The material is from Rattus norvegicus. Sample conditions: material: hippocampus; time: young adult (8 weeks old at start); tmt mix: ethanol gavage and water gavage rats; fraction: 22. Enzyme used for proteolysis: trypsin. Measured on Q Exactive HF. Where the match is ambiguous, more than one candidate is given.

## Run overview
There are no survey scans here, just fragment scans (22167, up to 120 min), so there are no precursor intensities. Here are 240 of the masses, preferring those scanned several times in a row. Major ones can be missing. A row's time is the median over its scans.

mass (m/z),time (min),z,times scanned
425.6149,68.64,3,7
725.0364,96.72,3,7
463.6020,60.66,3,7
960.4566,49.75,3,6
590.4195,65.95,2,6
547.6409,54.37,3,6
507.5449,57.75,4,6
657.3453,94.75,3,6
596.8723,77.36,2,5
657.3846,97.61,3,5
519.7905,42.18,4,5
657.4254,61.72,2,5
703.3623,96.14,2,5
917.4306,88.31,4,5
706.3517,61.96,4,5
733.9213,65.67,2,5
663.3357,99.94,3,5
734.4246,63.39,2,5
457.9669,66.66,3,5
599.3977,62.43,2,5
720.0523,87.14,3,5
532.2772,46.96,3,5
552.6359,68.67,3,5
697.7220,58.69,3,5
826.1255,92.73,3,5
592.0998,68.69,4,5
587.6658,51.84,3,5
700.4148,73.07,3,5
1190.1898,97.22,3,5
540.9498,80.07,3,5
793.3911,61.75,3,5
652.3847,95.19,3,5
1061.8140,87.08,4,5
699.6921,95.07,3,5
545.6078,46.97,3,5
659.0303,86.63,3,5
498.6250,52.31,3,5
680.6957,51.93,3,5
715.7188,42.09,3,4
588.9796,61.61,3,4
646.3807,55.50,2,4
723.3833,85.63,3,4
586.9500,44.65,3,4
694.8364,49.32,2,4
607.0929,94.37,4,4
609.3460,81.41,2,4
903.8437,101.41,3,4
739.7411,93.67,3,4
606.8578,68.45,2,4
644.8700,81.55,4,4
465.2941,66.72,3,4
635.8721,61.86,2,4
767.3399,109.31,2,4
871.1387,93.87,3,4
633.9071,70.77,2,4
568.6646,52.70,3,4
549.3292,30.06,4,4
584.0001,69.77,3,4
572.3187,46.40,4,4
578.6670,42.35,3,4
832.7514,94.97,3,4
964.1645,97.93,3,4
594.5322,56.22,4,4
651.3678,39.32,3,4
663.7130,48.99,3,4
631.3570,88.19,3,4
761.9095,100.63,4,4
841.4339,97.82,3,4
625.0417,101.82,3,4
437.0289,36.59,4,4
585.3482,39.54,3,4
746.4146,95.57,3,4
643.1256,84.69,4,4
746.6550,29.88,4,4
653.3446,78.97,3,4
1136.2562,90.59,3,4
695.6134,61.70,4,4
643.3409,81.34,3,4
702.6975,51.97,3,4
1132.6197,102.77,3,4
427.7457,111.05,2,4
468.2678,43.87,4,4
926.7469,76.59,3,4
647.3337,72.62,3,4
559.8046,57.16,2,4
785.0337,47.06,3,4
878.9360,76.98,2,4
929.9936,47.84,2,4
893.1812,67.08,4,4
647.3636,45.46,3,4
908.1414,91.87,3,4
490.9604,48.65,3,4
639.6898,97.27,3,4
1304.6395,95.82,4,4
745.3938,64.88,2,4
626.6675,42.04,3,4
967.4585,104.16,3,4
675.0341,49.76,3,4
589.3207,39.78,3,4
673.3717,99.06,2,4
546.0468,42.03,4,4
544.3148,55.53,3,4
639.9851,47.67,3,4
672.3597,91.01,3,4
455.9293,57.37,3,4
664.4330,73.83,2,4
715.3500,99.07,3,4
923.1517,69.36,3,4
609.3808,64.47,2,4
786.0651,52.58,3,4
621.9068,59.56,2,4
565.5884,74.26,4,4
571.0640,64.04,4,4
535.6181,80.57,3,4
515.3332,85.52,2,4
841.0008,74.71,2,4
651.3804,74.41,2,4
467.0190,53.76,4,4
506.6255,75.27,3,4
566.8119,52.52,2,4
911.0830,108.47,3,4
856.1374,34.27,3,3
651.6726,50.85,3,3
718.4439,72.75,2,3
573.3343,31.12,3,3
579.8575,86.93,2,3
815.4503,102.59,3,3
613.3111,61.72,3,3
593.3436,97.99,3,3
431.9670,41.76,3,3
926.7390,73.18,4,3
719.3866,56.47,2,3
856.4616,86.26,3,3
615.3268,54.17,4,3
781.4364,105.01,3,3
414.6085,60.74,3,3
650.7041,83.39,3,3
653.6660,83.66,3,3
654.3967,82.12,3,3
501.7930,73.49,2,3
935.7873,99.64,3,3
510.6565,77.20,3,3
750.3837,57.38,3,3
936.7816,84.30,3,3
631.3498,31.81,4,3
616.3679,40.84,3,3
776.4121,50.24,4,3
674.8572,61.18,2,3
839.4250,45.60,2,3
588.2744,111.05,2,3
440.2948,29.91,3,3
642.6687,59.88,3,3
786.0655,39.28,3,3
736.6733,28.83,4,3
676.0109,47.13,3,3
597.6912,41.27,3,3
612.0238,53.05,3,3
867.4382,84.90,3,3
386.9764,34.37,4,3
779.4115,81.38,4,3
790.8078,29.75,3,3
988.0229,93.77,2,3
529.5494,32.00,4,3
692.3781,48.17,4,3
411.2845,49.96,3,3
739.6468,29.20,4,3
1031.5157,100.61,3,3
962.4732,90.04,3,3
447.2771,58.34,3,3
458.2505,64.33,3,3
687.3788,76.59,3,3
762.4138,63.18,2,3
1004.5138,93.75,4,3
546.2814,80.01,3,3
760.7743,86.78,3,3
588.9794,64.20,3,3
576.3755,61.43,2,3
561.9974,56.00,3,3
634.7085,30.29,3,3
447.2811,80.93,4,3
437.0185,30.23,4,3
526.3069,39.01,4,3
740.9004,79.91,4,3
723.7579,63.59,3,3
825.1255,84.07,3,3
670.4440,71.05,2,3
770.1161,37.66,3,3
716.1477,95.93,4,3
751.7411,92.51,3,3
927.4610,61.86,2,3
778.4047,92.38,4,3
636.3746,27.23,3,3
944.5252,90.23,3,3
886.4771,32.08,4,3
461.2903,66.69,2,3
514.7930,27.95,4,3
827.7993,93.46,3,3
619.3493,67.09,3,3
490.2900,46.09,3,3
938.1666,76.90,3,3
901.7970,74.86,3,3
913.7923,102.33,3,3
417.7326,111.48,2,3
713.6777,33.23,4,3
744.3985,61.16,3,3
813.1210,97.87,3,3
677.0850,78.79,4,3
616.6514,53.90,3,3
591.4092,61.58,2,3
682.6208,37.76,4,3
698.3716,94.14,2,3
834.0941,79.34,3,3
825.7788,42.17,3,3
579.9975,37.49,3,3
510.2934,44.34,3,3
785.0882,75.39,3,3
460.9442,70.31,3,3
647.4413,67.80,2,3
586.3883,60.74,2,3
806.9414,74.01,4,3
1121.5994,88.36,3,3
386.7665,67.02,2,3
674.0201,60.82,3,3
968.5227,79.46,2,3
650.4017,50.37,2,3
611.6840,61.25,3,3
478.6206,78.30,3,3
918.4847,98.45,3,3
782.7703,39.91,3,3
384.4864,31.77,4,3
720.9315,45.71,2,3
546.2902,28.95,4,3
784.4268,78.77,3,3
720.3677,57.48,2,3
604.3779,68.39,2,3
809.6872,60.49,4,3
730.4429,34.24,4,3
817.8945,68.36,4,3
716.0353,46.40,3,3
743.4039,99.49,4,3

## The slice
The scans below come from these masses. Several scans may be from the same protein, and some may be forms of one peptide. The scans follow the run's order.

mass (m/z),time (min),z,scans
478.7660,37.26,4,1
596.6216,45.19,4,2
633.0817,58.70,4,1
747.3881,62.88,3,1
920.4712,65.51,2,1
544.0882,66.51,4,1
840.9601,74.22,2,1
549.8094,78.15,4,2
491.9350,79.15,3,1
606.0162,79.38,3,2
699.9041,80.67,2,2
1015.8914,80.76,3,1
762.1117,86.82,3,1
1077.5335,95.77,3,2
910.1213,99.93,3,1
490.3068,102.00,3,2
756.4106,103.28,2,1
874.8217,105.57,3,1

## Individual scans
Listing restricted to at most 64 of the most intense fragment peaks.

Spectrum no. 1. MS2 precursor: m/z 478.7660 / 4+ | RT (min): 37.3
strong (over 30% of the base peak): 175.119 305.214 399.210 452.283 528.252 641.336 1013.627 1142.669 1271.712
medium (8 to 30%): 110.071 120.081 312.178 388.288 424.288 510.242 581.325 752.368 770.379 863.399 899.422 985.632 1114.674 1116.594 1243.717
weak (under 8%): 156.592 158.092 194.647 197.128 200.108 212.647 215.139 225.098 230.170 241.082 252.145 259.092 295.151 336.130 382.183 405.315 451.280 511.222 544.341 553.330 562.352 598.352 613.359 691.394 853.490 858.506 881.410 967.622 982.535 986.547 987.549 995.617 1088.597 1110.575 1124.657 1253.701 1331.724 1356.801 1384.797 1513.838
Sequence: [TMTpro]-FEK[TMTpro]EELESHR - 99%
Protein: Sodium bicarbonate cotransporter 3 (Slc4a7, Q9R1N3)
Assigned peaks: b3 = 1013.627 | b4 = 1142.669 | b5 = 1271.712 | y4 = 528.252 | b1 = 452.283 | y3 = 399.210 | intact tag = 305.214 | y5 = 641.336 | y1 = 175.119 | y6 = 770.379 | a5 = 1243.717 | y4-H2O = 510.242 | b2 = 581.325 | a4 = 1114.674 | a3 = 985.632 | y6-H2O = 752.368 | F immonium = 120.081 | H immonium = 110.071 | y7 = 899.422 | y2 = 312.178 | a1 = 424.288 | b6 = 1384.797 | b3-H2O = 995.617 | b5-H2O = 1253.701 | int. EK[TMTpro] = 562.352 | int. SH = 225.098 | int. EE-H2O = 241.082 | y7-H2O = 881.410 | y3-NH3 = 382.183 | y3++ = 200.108 | y8 = 1331.724 | y1-NH3 = 158.092 | y2-NH3 = 295.151 | int. EK[TMTpro]-H2O = 544.341 | int. EE = 259.092 | y4-NH3 = 511.222 | int. EK[TMTpro]E = 691.394 | a2 = 553.330 | y2++ = 156.592 | a6 = 1356.801 | b7 = 1513.838 | b4-H2O = 1124.657

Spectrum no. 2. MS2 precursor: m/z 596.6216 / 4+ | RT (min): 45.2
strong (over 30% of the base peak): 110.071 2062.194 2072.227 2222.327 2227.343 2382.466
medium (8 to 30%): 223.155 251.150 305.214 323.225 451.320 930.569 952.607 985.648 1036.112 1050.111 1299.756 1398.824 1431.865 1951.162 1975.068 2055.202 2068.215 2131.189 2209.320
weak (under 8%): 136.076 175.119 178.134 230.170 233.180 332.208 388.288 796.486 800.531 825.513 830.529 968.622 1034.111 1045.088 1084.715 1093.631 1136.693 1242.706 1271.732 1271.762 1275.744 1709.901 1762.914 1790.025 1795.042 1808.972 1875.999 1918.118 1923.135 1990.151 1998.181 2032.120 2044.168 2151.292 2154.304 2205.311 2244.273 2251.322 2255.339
Sequence: [TMTpro]-SK[TMTpro]QPSYVPAPLRK[TMTpro] - 90%
Protein: LIM domain 7 (Lmo7, A0ABK0LP56)
Assigned peaks: y10 = 1431.865 | y6 = 985.648 | b3 = 952.607 | b7 = 1398.824 | b6 = 1299.756 | y1 = 451.320 | intact tag = 305.214 | y4-NH3 = 800.531 | Y immonium = 136.076 | b5 = 1136.693 | y6-NH3 = 968.622 | a6 = 1271.762 | y7 = 1084.715

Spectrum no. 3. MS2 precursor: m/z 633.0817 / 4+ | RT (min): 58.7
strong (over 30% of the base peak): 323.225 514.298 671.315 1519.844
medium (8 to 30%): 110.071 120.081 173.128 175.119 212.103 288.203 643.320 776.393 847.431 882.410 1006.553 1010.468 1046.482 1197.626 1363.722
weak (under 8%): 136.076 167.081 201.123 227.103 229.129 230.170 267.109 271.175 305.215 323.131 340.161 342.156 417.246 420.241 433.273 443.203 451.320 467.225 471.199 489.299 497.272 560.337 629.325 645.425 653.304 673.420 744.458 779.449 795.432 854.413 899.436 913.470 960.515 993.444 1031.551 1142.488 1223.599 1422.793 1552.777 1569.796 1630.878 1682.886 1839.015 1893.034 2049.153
Sequence: [TMTpro]-TVEHGFPNQPSALAFDPELR - 90%
Protein: Lethal(2) giant larvae protein homolog 1 (Llgl1, G3V6I1)
Assigned peaks: y4 = 514.298 | y2 = 288.203 | y7 = 847.431 | H immonium = 110.071 | F immonium = 120.081 | y1 = 175.119 | y11-H2O = 1197.626 | y6 = 776.393 | y5 = 629.325 | b12-NH3 = 1552.777 | y4-NH3 = 497.272 | b12 = 1569.796 | int. PNQ = 340.161 | y8 = 960.515 | int. EHGF = 471.199 | y3 = 417.246 | y2-NH3 = 271.175 | intact tag = 305.215 | y9 = 1031.551 | int. HGF = 342.156 | b13 = 1682.886

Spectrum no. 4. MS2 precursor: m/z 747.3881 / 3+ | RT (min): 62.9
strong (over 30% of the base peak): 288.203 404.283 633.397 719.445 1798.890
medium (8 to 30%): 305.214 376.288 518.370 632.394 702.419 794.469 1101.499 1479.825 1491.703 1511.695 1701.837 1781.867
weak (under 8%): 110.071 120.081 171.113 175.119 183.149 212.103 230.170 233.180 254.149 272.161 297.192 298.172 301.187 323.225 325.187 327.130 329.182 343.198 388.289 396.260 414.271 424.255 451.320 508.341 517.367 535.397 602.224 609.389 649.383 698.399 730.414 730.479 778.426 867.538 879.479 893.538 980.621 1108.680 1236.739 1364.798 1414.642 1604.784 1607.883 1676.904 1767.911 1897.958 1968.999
Sequence: LGTAVPPISFRPGPC[Carbamidomethyl]SEADLR - 99%
Protein: LIM domain 7 (Lmo7, A0ABK0LP56)
Assigned peaks: y16 = 1798.890 | y2 = 288.203 | y15 = 1701.837 | y16-NH3 = 1781.867 | y10 = 1101.499 | y13 = 1491.703 | b4-H2O = 325.187 | y17 = 1897.958 | y1 = 175.119 | b3-H2O = 254.149 | y14 = 1604.784 | b4 = 343.198 | b3 = 272.161 | int. GTAV = 329.182 | y18 = 1968.999 | F immonium = 120.081 | b5-H2O = 424.255 | int. PPISFR = 698.399 | b2 = 171.113

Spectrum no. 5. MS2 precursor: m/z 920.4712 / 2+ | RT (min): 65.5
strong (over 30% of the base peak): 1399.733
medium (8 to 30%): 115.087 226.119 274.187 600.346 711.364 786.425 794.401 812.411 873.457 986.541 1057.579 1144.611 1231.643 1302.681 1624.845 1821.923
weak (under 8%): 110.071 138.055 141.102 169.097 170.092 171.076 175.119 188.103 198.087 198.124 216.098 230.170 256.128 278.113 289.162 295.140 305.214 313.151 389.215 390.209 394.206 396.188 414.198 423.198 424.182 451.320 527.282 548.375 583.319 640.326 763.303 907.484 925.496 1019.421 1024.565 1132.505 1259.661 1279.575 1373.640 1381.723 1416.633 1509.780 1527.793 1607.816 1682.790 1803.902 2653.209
Sequence: QSPQPASSALSWPITGGR - 99%
Protein: Lethal(2) giant larvae protein homolog 1 (Llgl1, G3V6I1)
Assigned peaks: y14 = 1399.733 | int. PQ = 226.119 | y6 = 600.346 | y12 = 1231.643 | y8 = 873.457 | y11 = 1144.611 | y9 = 986.541 | y7 = 786.425 | y10 = 1057.579 | y13 = 1302.681 | y16 = 1624.845 | int. PQ-CO = 198.124 | b2-H2O = 198.087 | y14-H2O = 1381.723 | b3 = 313.151 | y15-H2O = 1509.780 | b4-H2O = 423.198 | y1 = 175.119 | int. PQPA = 394.206 | y4 = 390.209 | y15 = 1527.793 | y16-NH3 = 1607.816 | int. PAS = 256.128 | b4-NH3 = 424.182 | b2 = 216.098 | y3 = 289.162 | int. PA = 169.097 | y6-NH3 = 583.319 | b3-H2O = 295.140 | int. PASSAL = 527.282 | int. PASSA = 414.198 | a2 = 188.103 | int. PA-CO = 141.102

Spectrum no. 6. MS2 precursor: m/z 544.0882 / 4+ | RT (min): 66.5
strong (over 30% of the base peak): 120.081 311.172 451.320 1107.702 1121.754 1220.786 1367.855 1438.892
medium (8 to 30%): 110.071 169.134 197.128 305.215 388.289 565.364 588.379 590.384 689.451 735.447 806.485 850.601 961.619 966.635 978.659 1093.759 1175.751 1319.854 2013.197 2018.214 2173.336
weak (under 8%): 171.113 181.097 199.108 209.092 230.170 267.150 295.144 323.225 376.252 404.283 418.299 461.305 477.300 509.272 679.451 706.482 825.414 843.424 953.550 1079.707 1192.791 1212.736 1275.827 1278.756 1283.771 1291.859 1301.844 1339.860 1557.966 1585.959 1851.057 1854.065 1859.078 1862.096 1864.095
Sequence: [TMTpro]-LK[TMTpro]QELFAFHK[TMTpro] - 99%
Protein: Lethal(2) giant larvae protein homolog 1 (Llgl1, G3V6I1)
Assigned peaks: b4 = 1107.702 | b5 = 1220.786 | y1 = 451.320 | F immonium = 120.081 | b7 = 1438.892 | b6 = 1367.855 | H immonium = 110.071 | y2 = 588.379 | intact tag = 305.215 | y3 = 735.447 | b2 = 850.601 | b3 = 978.659 | p = 2173.336 | y4 = 806.485 | a6 = 1339.860 | b8 = 1585.959 | a5 = 1192.791 | b1 = 418.299 | y5 = 953.550 | a4 = 1079.707 | a8 = 1557.966

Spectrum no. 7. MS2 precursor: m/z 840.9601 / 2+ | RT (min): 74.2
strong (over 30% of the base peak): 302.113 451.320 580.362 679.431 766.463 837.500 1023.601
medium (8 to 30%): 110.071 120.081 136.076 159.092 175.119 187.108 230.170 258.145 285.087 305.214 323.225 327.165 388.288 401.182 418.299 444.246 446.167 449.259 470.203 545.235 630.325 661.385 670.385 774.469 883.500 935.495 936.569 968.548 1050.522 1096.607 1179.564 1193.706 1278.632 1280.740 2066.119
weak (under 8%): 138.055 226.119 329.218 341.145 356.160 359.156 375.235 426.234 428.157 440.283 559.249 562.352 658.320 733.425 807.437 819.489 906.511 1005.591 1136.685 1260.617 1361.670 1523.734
Sequence: WDVSGISVASVEK[TMTpro] - 99%
Protein: LIM domain 7 (Lmo7, A0ABK0LP56)
Assigned peaks: y5 = 837.500 | y7 = 1023.601 | y4 = 766.463 | y2 = 580.362 | y1 = 451.320 | b2 = 302.113 | y3 = 679.431 | W immonium = 159.092 | y6 = 936.569 | intact tag = 305.214 | y10 = 1280.740 | b4-H2O = 470.203 | b3 = 401.182 | y9 = 1193.706 | int. SGI = 258.145 | int. VS = 187.108 | a6 = 630.325 | b5 = 545.235 | b6 = 658.320 | y8 = 1136.685 | int. DVSG = 359.156 | y2-H2O = 562.352 | y5-H2O = 819.489 | y7-H2O = 1005.591

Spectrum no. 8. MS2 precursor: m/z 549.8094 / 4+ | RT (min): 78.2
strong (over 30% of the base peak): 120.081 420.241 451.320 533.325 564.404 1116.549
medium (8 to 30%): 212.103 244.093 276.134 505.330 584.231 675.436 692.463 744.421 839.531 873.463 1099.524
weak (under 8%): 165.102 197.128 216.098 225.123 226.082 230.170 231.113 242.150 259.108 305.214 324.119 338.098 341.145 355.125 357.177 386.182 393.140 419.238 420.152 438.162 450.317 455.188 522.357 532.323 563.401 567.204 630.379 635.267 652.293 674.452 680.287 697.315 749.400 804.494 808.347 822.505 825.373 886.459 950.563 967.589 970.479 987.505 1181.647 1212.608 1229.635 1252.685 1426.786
Sequence: [TMTpro]-DIPNENELQFQIK[TMTpro] - 99%
Protein: AP-2 complex subunit beta (Ap2b1, P62944)
Assigned peaks: b2 = 533.325 | y1 = 451.320 | b1 = 420.241 | F immonium = 120.081 | y2 = 564.404 | b7 = 1116.549 | b5 = 873.463 | b4 = 744.421 | y3-NH3 = 675.436 | y4 = 839.531 | a2 = 505.330 | int. NE = 244.093 | b7-NH3 = 1099.524 | y3 = 692.463 | int. PN = 212.103 | int. PNENE = 584.231 | int. QF = 276.134 | int. PNE = 341.145 | b6 = 987.505 | y3-H2O = 674.452 | y6-NH3++ = 532.323 | int. LQ = 242.150 | b6-NH3 = 970.479 | int. NE-H2O = 226.082 | b3 = 630.379 | int. PNEN = 455.188 | intact tag = 305.214 | b8 = 1229.635 | int. NEL = 357.177 | int. PNENEL = 697.315 | b8-NH3 = 1212.608 | y5 = 967.589 | y5-NH3 = 950.563 | y4-NH3 = 822.505 | int. NE-CO = 216.098

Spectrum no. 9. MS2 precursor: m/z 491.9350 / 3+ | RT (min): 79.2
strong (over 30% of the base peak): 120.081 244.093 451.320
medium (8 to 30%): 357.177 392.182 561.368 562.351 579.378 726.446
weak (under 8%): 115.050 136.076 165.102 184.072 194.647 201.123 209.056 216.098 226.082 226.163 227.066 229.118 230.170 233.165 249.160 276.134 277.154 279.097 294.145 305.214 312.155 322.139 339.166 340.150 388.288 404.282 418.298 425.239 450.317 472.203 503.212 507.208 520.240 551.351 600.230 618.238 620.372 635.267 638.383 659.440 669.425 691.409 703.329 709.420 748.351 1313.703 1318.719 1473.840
Sequence: DQIYDIFQK[TMTpro] - 99%
Protein: RNA helicase (Eif4a1, F7F7A6)
Assigned peaks: F immonium = 120.081 | y1 = 451.320 | b2 = 244.093 | y2-NH3 = 562.351 | y2 = 579.378 | b3 = 357.177 | int. IYD = 392.182 | y2-H2O = 561.368 | y3 = 726.446 | intact tag = 305.214 | Y immonium = 136.076 | int. YD = 279.097 | b2-NH3 = 227.066 | b5 = 635.267 | int. DI-CO = 201.123 | b3-NH3 = 340.150 | b5-NH3 = 618.238 | int. IY-CO = 249.160 | b2-H2O = 226.082 | int. FQ = 276.134 | b4 = 520.240 | int. IY = 277.154 | y1++ = 226.163 | int. DI = 229.118 | a2 = 216.098 | b4-NH3 = 503.212 | y3-NH3 = 709.420 | b6 = 748.351 | b3-H2O = 339.166

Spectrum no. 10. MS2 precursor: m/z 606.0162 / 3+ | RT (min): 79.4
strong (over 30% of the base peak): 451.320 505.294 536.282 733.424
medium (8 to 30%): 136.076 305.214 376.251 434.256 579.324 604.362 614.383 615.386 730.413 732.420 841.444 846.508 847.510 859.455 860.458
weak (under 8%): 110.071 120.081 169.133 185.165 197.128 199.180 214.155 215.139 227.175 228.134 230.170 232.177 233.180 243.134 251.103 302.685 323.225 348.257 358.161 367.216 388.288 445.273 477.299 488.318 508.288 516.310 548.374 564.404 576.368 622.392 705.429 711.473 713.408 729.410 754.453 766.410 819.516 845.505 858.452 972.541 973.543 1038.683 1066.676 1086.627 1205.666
Sequence: [TMTpro]-EAVQLLEDYK[TMTpro] - 99%
Protein: Sideroflexin-5 (Sfxn5, Q8CFD0)
Assigned peaks: y1 = 451.320 | b2 = 505.294 | b4 = 732.420 | b3 = 604.362 | Y immonium = 136.076 | b1 = 434.256 | y2 = 614.383 | intact tag = 305.214 | a3 = 576.368 | y3 = 729.410 | b5 = 845.505 | y4 = 858.452 | int. LED = 358.161 | a2 = 477.299

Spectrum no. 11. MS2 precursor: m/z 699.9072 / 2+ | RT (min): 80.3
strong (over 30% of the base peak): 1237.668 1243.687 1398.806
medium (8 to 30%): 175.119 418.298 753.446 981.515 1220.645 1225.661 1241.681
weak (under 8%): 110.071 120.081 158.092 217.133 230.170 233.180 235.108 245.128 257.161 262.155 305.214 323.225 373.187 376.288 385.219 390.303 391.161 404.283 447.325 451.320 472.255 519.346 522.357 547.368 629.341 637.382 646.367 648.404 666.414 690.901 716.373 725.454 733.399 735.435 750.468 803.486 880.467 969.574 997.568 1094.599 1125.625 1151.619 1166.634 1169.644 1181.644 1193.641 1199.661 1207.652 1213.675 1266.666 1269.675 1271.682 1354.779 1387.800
Sequence: [TMTpro]-LTFSPFQVR - 99%
Protein: Alpha-mannosidase 2C1 (Man2c1, P21139)
Assigned peaks: p = 1398.806 | y8 = 981.515 | b4 = 753.446 | y1 = 175.119 | b1 = 418.298 | int. PFQ = 373.187 | intact tag = 305.214 | y7 = 880.467 | y5 = 646.367 | b4-H2O = 735.435 | y5-NH3 = 629.341 | b6 = 997.568 | b3 = 666.414 | y6 = 733.399 | a1 = 390.303 | F immonium = 120.081 | b2 = 519.346 | b7 = 1125.625 | y1-NH3 = 158.092 | y6-NH3 = 716.373 | a6 = 969.574 | int. PFQV = 472.255 | p-H2O++ = 690.901 | y2-NH3 = 257.161 | a4 = 725.454 | y3-NH3 = 385.219 | b3-H2O = 648.404

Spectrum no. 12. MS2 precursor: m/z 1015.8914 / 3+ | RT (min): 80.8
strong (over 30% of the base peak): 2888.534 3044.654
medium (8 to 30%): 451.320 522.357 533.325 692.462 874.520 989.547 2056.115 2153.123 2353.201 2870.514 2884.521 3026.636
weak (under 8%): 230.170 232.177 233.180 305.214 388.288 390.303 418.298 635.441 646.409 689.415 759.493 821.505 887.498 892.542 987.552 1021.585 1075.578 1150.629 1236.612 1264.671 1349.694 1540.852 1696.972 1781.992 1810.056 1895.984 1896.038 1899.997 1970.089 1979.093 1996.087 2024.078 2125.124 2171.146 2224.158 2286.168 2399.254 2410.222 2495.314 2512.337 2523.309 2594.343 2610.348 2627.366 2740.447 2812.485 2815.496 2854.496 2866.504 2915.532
Sequence: [TMTpro]-IDLLDDSC[Carbamidomethyl]IK[TMTpro]NEEAEGLAK[TMTpro] - 99%
Protein: Ras-related protein Rab-23 (Rab23, D3ZRM5)
Assigned peaks: b2 = 533.325 | y4 = 692.462 | y1 = 451.320 | b6 = 989.547 | b5 = 874.520 | y2 = 522.357 | y6 = 892.542 | b10 = 1781.992 | b1 = 418.298 | b3 = 646.409 | y10 = 1696.972 | y9 = 1264.671 | y5 = 821.505 | intact tag = 305.214 | y7 = 1021.585 | b4 = 759.493 | b8 = 1236.612 | b11 = 1896.038 | y8 = 1150.629 | b9 = 1349.694 | a1 = 390.303 | y17-H2O = 2495.314 | y3 = 635.441 | y11 = 1810.056 | y12 = 1970.089 | y18-H2O = 2610.348

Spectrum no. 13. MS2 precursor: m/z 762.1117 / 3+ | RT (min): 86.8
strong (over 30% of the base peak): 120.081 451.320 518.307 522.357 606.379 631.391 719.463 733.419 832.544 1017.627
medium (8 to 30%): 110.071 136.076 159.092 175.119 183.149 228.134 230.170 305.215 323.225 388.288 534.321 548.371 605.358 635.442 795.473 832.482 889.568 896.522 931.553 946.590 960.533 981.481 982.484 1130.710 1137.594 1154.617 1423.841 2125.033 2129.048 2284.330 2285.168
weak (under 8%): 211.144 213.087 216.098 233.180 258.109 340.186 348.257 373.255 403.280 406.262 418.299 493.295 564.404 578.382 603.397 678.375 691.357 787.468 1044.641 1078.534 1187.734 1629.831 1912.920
Sequence: [TMTpro]-TSILINALGSNTC[Carbamidomethyl]LAK[TMTpro] - 99%
Protein: Capping protein, Arp2/3 and myosin-I linker protein 3 (Carmil3, Q5XHY1)
Assigned peaks: b4 = 719.463 | y1 = 451.320 | b7 = 1017.627 | y2 = 522.357 | b5 = 832.544 | b3 = 606.379 | b6 = 946.590 | y3 = 635.442 | y4 = 795.473 | intact tag = 305.215 | b8 = 1130.710 | y8 = 1154.617 | y5 = 896.522 | int. IN = 228.134 | y8-NH3 = 1137.594 | p = 2284.330 | int. NT = 216.098 | b2 = 493.295 | b9 = 1187.734 | a3 = 578.382 | b1 = 406.262

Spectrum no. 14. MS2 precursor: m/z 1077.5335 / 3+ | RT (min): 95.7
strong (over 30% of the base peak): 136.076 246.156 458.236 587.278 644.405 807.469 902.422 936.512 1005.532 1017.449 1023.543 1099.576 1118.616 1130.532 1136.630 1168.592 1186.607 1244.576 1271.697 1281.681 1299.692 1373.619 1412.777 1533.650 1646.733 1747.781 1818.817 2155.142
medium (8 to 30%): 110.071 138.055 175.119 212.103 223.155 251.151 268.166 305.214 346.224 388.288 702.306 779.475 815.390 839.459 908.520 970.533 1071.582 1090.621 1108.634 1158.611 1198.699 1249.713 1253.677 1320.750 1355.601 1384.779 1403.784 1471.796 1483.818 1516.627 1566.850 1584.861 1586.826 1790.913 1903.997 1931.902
Sequence: YPNK[TMTpro]YESIIATLC[Carbamidomethyl]ENLDSLDEPDAR - 99%
Protein: AP-2 complex subunit beta (Ap2b1, P62944)
Assigned peaks: y2 = 246.156 | y8 = 902.422 | y13 = 1533.650 | int. PNK[TMTpro]YE = 936.512 | y5 = 587.278 | b4 = 807.469 | y9 = 1017.449 | int. PNK[TMTpro] = 644.405 | y4 = 458.236 | a8 = 1271.697 | b8 = 1299.692 | b7 = 1186.607 | int. PNK[TMTpro]YES = 1023.543 | b6 = 1099.576 | y11 = 1244.576 | b7-H2O = 1168.592 | y16 = 1818.817 | y12 = 1373.619 | b9 = 1412.777 | y15 = 1747.781 | Y immonium = 136.076 | b8-H2O = 1281.681 | y14 = 1646.733 | y10 = 1130.532 | y6 = 702.306 | b11-H2O = 1566.850 | a4 = 779.475 | b5 = 970.533 | b10 = 1483.818 | y1 = 175.119 | a9 = 1384.779 | y7 = 815.390 | y13-NH3 = 1516.627 | a7 = 1158.611 | y17 = 1931.902 | a6 = 1071.582 | y12-H2O = 1355.601 | int. NK[TMTpro]YE = 839.459 | int. PN = 212.103 | b11 = 1584.861 | intact tag = 305.214

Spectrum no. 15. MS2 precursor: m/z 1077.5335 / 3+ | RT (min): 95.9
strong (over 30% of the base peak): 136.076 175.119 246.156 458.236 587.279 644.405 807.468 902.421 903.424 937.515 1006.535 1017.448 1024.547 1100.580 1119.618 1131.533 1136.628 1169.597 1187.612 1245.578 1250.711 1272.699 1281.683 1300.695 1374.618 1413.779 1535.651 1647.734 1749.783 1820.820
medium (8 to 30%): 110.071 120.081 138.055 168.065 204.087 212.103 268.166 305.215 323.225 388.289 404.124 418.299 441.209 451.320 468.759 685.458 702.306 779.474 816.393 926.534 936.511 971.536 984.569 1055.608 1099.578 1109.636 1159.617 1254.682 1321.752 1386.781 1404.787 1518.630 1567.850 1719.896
The same precursor as scan 14 and at about the same time. Recurring here: scan 14's b6, y1, y2, y4, y5, y6, y8 and y9.
Sequence: YPNK[TMTpro]YESIIATLC[Carbamidomethyl]ENLDSLDEPDAR - 85%
Protein: AP-2 complex subunit beta (Ap2b1, P62944)
Assigned peaks: y2 = 246.156 | y5 = 587.279 | int. PNK[TMTpro] = 644.405 | y9 = 1017.448 | y4 = 458.236 | b4 = 807.468 | Y immonium = 136.076 | y1 = 175.119 | y8 = 902.421 | b6 13C = 1100.580 | b8-H2O = 1281.683 | b6 = 1099.578 | y6 = 702.306 | a4 = 779.474 | intact tag = 305.215 | int. PNK[TMTpro]YE = 936.511 | int. C[Carbamidomethyl]EN = 404.124 | y4-NH3 = 441.209

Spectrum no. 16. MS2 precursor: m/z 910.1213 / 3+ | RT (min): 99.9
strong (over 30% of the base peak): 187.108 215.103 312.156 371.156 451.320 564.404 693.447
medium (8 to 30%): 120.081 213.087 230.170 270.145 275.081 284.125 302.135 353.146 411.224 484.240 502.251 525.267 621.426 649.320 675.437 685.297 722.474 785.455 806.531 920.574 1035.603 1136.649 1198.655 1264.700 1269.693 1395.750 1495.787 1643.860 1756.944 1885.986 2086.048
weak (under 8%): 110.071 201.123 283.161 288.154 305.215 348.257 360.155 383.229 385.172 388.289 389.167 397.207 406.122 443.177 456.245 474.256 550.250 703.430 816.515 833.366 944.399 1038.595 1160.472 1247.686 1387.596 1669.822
Sequence: DVSSLFPDVVNC[Carbamidomethyl]MQTDNLELK[TMTpro] - 99%
Protein: AP-2 complex subunit beta (Ap2b1, P62944)
Assigned peaks: y1 = 451.320 | y2 = 564.404 | y3 = 693.447 | a2 = 187.108 | b2 = 215.103 | int. PDV = 312.156 | b4-H2O = 371.156 | b5-H2O = 484.240 | y7 = 1136.649 | int. PD = 213.087 | y4 = 806.531 | y5 = 920.574 | F immonium = 120.081 | y6 = 1035.603 | int. SSL-H2O = 270.145 | int. NC[Carbamidomethyl] = 275.081 | y3-H2O = 675.437 | int. PDVV = 411.224 | int. PDVVN = 525.267 | b5 = 502.251 | int. PDVVNC[Carbamidomethyl] = 685.297 | b3-H2O = 284.125 | y8 = 1264.700 | b6 = 649.320 | y9 = 1395.750 | b3 = 302.135 | intact tag = 305.215 | a5 = 474.256 | int. FPD = 360.155 | b4 = 389.167 | y8-NH3 = 1247.686 | y11 = 1669.822 | int. SSL = 288.154 | int. NC[Carbamidomethyl]M = 406.122 | int. SL = 201.123

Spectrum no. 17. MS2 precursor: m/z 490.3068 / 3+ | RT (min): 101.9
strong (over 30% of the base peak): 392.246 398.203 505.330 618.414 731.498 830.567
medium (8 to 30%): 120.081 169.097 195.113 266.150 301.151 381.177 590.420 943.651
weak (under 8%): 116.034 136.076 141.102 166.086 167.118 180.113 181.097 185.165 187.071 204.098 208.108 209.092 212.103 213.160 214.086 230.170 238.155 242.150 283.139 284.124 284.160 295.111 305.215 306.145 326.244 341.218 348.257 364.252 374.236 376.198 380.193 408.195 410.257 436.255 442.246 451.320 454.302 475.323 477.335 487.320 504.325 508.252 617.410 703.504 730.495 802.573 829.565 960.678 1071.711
Sequence: [TMTpro]-SLLLVLQPPAN - 99%
Protein: Alpha-mannosidase 2C1 (Man2c1, P21139)
Assigned peaks: b3 = 618.414 | b4 = 731.498 | y4 = 398.203 | b2 = 505.330 | b5 = 830.567 | b1 = 392.246 | y4-NH3 = 381.177 | int. PPA = 266.150 | y3 = 301.151 | int. PP = 195.113 | int. PA = 169.097 | a3 = 590.420 | b6 = 943.651 | y3-NH3 = 284.124 | a2 = 477.335 | int. LQ = 242.150 | int. LV-CO = 185.165 | int. LV = 213.160 | int. PA-CO = 141.102 | a4 = 703.504 | y2 = 204.098 | b2-H2O = 487.320 | a5 = 802.573 | intact tag = 305.215 | int. PP-CO = 167.118 | b7 = 1071.711 | y2-NH3 = 187.071 | y1-NH3 = 116.034 | int. VLQ = 341.218 | y4-H2O = 380.193 | int. LLV = 326.244 | a1 = 364.252 | int. LVLQ = 454.302 | y3-H2O = 283.139 | int. LQPP = 436.255

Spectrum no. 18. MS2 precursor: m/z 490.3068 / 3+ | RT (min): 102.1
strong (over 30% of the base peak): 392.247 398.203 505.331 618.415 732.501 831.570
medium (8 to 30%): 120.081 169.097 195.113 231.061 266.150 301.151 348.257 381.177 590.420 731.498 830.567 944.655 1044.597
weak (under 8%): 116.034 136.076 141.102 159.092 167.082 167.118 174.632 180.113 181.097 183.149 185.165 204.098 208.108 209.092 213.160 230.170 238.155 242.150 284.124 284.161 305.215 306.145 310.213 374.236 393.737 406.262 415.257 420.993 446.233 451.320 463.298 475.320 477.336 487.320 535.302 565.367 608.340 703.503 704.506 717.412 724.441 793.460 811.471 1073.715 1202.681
The same precursor as scan 17 and at about the same time. The peaks in common include that scan's b1, b2, b3, b4, b5, y2, y3 and y4.
Sequence: [TMTpro]-SLLLVLQPPAN - 99%
Protein: Alpha-mannosidase 2C1 (Man2c1, P21139)
Assigned peaks: b3 = 618.415 | b2 = 505.331 | y4 = 398.203 | b1 = 392.247 | b4 = 731.498 | y4-NH3 = 381.177 | int. PPA = 266.150 | y3 = 301.151 | b5 = 830.567 | a3 = 590.420 | int. PA = 169.097 | int. PP = 195.113 | a2 = 477.336 | y3-NH3 = 284.124 | intact tag = 305.215 | int. LQ = 242.150 | int. PA-CO = 141.102 | b2-H2O = 487.320 | int. LV-CO = 185.165 | y2 = 204.098 | int. LV = 213.160 | int. PP-CO = 167.118 | a4 = 703.503 | y1-NH3 = 116.034

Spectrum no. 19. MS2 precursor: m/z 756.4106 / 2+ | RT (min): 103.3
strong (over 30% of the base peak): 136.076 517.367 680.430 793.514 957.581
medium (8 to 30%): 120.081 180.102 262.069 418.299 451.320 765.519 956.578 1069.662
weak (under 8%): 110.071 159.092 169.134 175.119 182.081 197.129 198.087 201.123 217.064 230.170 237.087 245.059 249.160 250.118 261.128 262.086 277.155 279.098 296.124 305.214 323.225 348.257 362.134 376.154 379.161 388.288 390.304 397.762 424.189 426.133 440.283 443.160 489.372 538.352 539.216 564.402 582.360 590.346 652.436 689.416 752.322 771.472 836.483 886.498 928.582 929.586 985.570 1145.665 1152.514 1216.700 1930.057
Sequence: [TMTpro]-LVYLYLM[Oxidation]NY - 99%
Protein: AP-2 complex subunit beta (Ap2b1, P62944) (or a close relative)
Assigned peaks: b4 = 793.514 | b3 = 680.430 | Y immonium = 136.076 | b2 = 517.367 | b1 = 418.299 | b5 = 956.578 | b6 = 1069.662 | a4 = 765.519 | intact tag = 305.214 | int. M[Oxidation]N = 262.086 | int. LM[Oxidation] = 261.128 | a1 = 390.304 | y3-NH3 = 426.133 | y2-NH3 = 279.098 | a3 = 652.436 | y2 = 296.124 | y3 = 443.160 | a5 = 928.582 | b7 = 1216.700 | int. YL-CO = 249.160 | int. YL = 277.155 | y1 = 182.081 | a2 = 489.372 | int. YLM[Oxidation] = 424.189 | y3-CH4SO = 379.161 | y4-NH3 = 539.216

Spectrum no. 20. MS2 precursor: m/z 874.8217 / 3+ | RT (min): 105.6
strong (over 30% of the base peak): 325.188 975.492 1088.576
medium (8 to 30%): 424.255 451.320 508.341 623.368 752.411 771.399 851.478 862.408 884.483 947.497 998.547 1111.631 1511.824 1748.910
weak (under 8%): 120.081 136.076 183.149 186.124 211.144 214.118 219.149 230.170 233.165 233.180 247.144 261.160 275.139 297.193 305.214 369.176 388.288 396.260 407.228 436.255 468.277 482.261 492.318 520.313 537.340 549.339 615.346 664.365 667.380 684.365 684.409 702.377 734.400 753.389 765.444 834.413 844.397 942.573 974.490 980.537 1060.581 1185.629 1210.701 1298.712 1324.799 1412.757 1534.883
Sequence: [TMTpro]-YFSC[Carbamidomethyl]LIPLNVLFVEDGK[TMTpro] - 99%
Protein: AP-2 complex subunit beta (Ap2b1, P62944)
Assigned peaks: b6 = 1088.576 | b5 = 975.492 | int. PLN = 325.188 | y4 = 752.411 | b4 = 862.408 | y2 = 508.341 | b10 = 1511.824 | y6 = 998.547 | int. PLNV = 424.255 | y3 = 623.368 | y5 = 851.478 | y7 = 1111.631 | y1 = 451.320 | a5 = 947.497 | a6 = 1060.581 | b1 = 468.277 | int. IP = 211.144 | F immonium = 120.081 | b2 = 615.346 | int. IP-CO = 183.149 | b3 = 702.377 | int. PLNVL = 537.340 | y4-H2O = 734.400 | b4-H2O = 844.397 | a4 = 834.413 | intact tag = 305.214 | y11 = 1534.883 | b3-H2O = 684.365 | int. NV-CO = 186.124 | b7 = 1185.629 | int. NV = 214.118 | b8 = 1298.712 | int. FV-CO = 219.149 | Y immonium = 136.076 | y6-H2O = 980.537 | int. PLNVLF = 684.409 | int. LF = 261.160 | int. LF-CO = 233.165 | y8 = 1210.701 | int. FV = 247.144 | b9 = 1412.757

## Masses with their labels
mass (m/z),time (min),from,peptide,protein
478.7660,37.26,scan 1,[TMTpro]-FEK[TMTpro]EELESHR,Slc4a7
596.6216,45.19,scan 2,[TMTpro]-SK[TMTpro]QPSYVPAPLRK[TMTpro],Lmo7
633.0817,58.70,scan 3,[TMTpro]-TVEHGFPNQPSALAFDPELR,Llgl1
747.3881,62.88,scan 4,LGTAVPPISFRPGPC[Carbamidomethyl]SEADLR,Lmo7
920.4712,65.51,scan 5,QSPQPASSALSWPITGGR,Llgl1
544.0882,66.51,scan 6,[TMTpro]-LK[TMTpro]QELFAFHK[TMTpro],Llgl1
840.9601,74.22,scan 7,WDVSGISVASVEK[TMTpro],Lmo7
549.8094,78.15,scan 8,[TMTpro]-DIPNENELQFQIK[TMTpro],Ap2b1
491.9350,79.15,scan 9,DQIYDIFQK[TMTpro],Eif4a1
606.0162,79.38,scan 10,[TMTpro]-EAVQLLEDYK[TMTpro],Sfxn5
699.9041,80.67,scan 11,[TMTpro]-LTFSPFQVR,Man2c1
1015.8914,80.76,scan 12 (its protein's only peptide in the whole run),[TMTpro]-IDLLDDSC[Carbamidomethyl]IK[TMTpro]NEEAEGLAK[TMTpro],Rab23 (rests on one peptide)
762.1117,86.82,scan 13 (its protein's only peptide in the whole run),[TMTpro]-TSILINALGSNTC[Carbamidomethyl]LAK[TMTpro],Carmil3 (rests on one peptide)
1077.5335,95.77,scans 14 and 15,YPNK[TMTpro]YESIIATLC[Carbamidomethyl]ENLDSLDEPDAR,Ap2b1
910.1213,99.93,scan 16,DVSSLFPDVVNC[Carbamidomethyl]MQTDNLELK[TMTpro],Ap2b1
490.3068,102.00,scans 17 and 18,[TMTpro]-SLLLVLQPPAN,Man2c1
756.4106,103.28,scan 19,[TMTpro]-LVYLYLM[Oxidation]NY,Ap2b1 (or a close relative)
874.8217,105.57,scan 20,[TMTpro]-YFSC[Carbamidomethyl]LIPLNVLFVEDGK[TMTpro],Ap2b1

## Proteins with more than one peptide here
- Scans 2, 4 and 7: 3 peptides of LIM domain 7 (Lmo7, A0ABK0LP56). These scans cover residues 266-278, 598-618 and 1088-1100 of its 1729 residues.
- Scans 3, 5 and 6: 3 peptides of Lethal(2) giant larvae protein homolog 1 (Llgl1, G3V6I1). These scans cover residues 18-47 and 418-435 of its 1067 residues.
- Scans 8, 14, 15, 16, 19 and 20: 5 peptides of AP-2 complex subunit beta (Ap2b1, P62944). These scans cover residues 46-66, 68-76, 421-445, 815-831 and 843-855 of its 937 residues. 1 of the peptides could also come from a close relative.
- Scans 11, 17 and 18: 2 peptides of Alpha-mannosidase 2C1 (Man2c1, P21139). These scans cover residues 1021-1040 of its 1040 residues.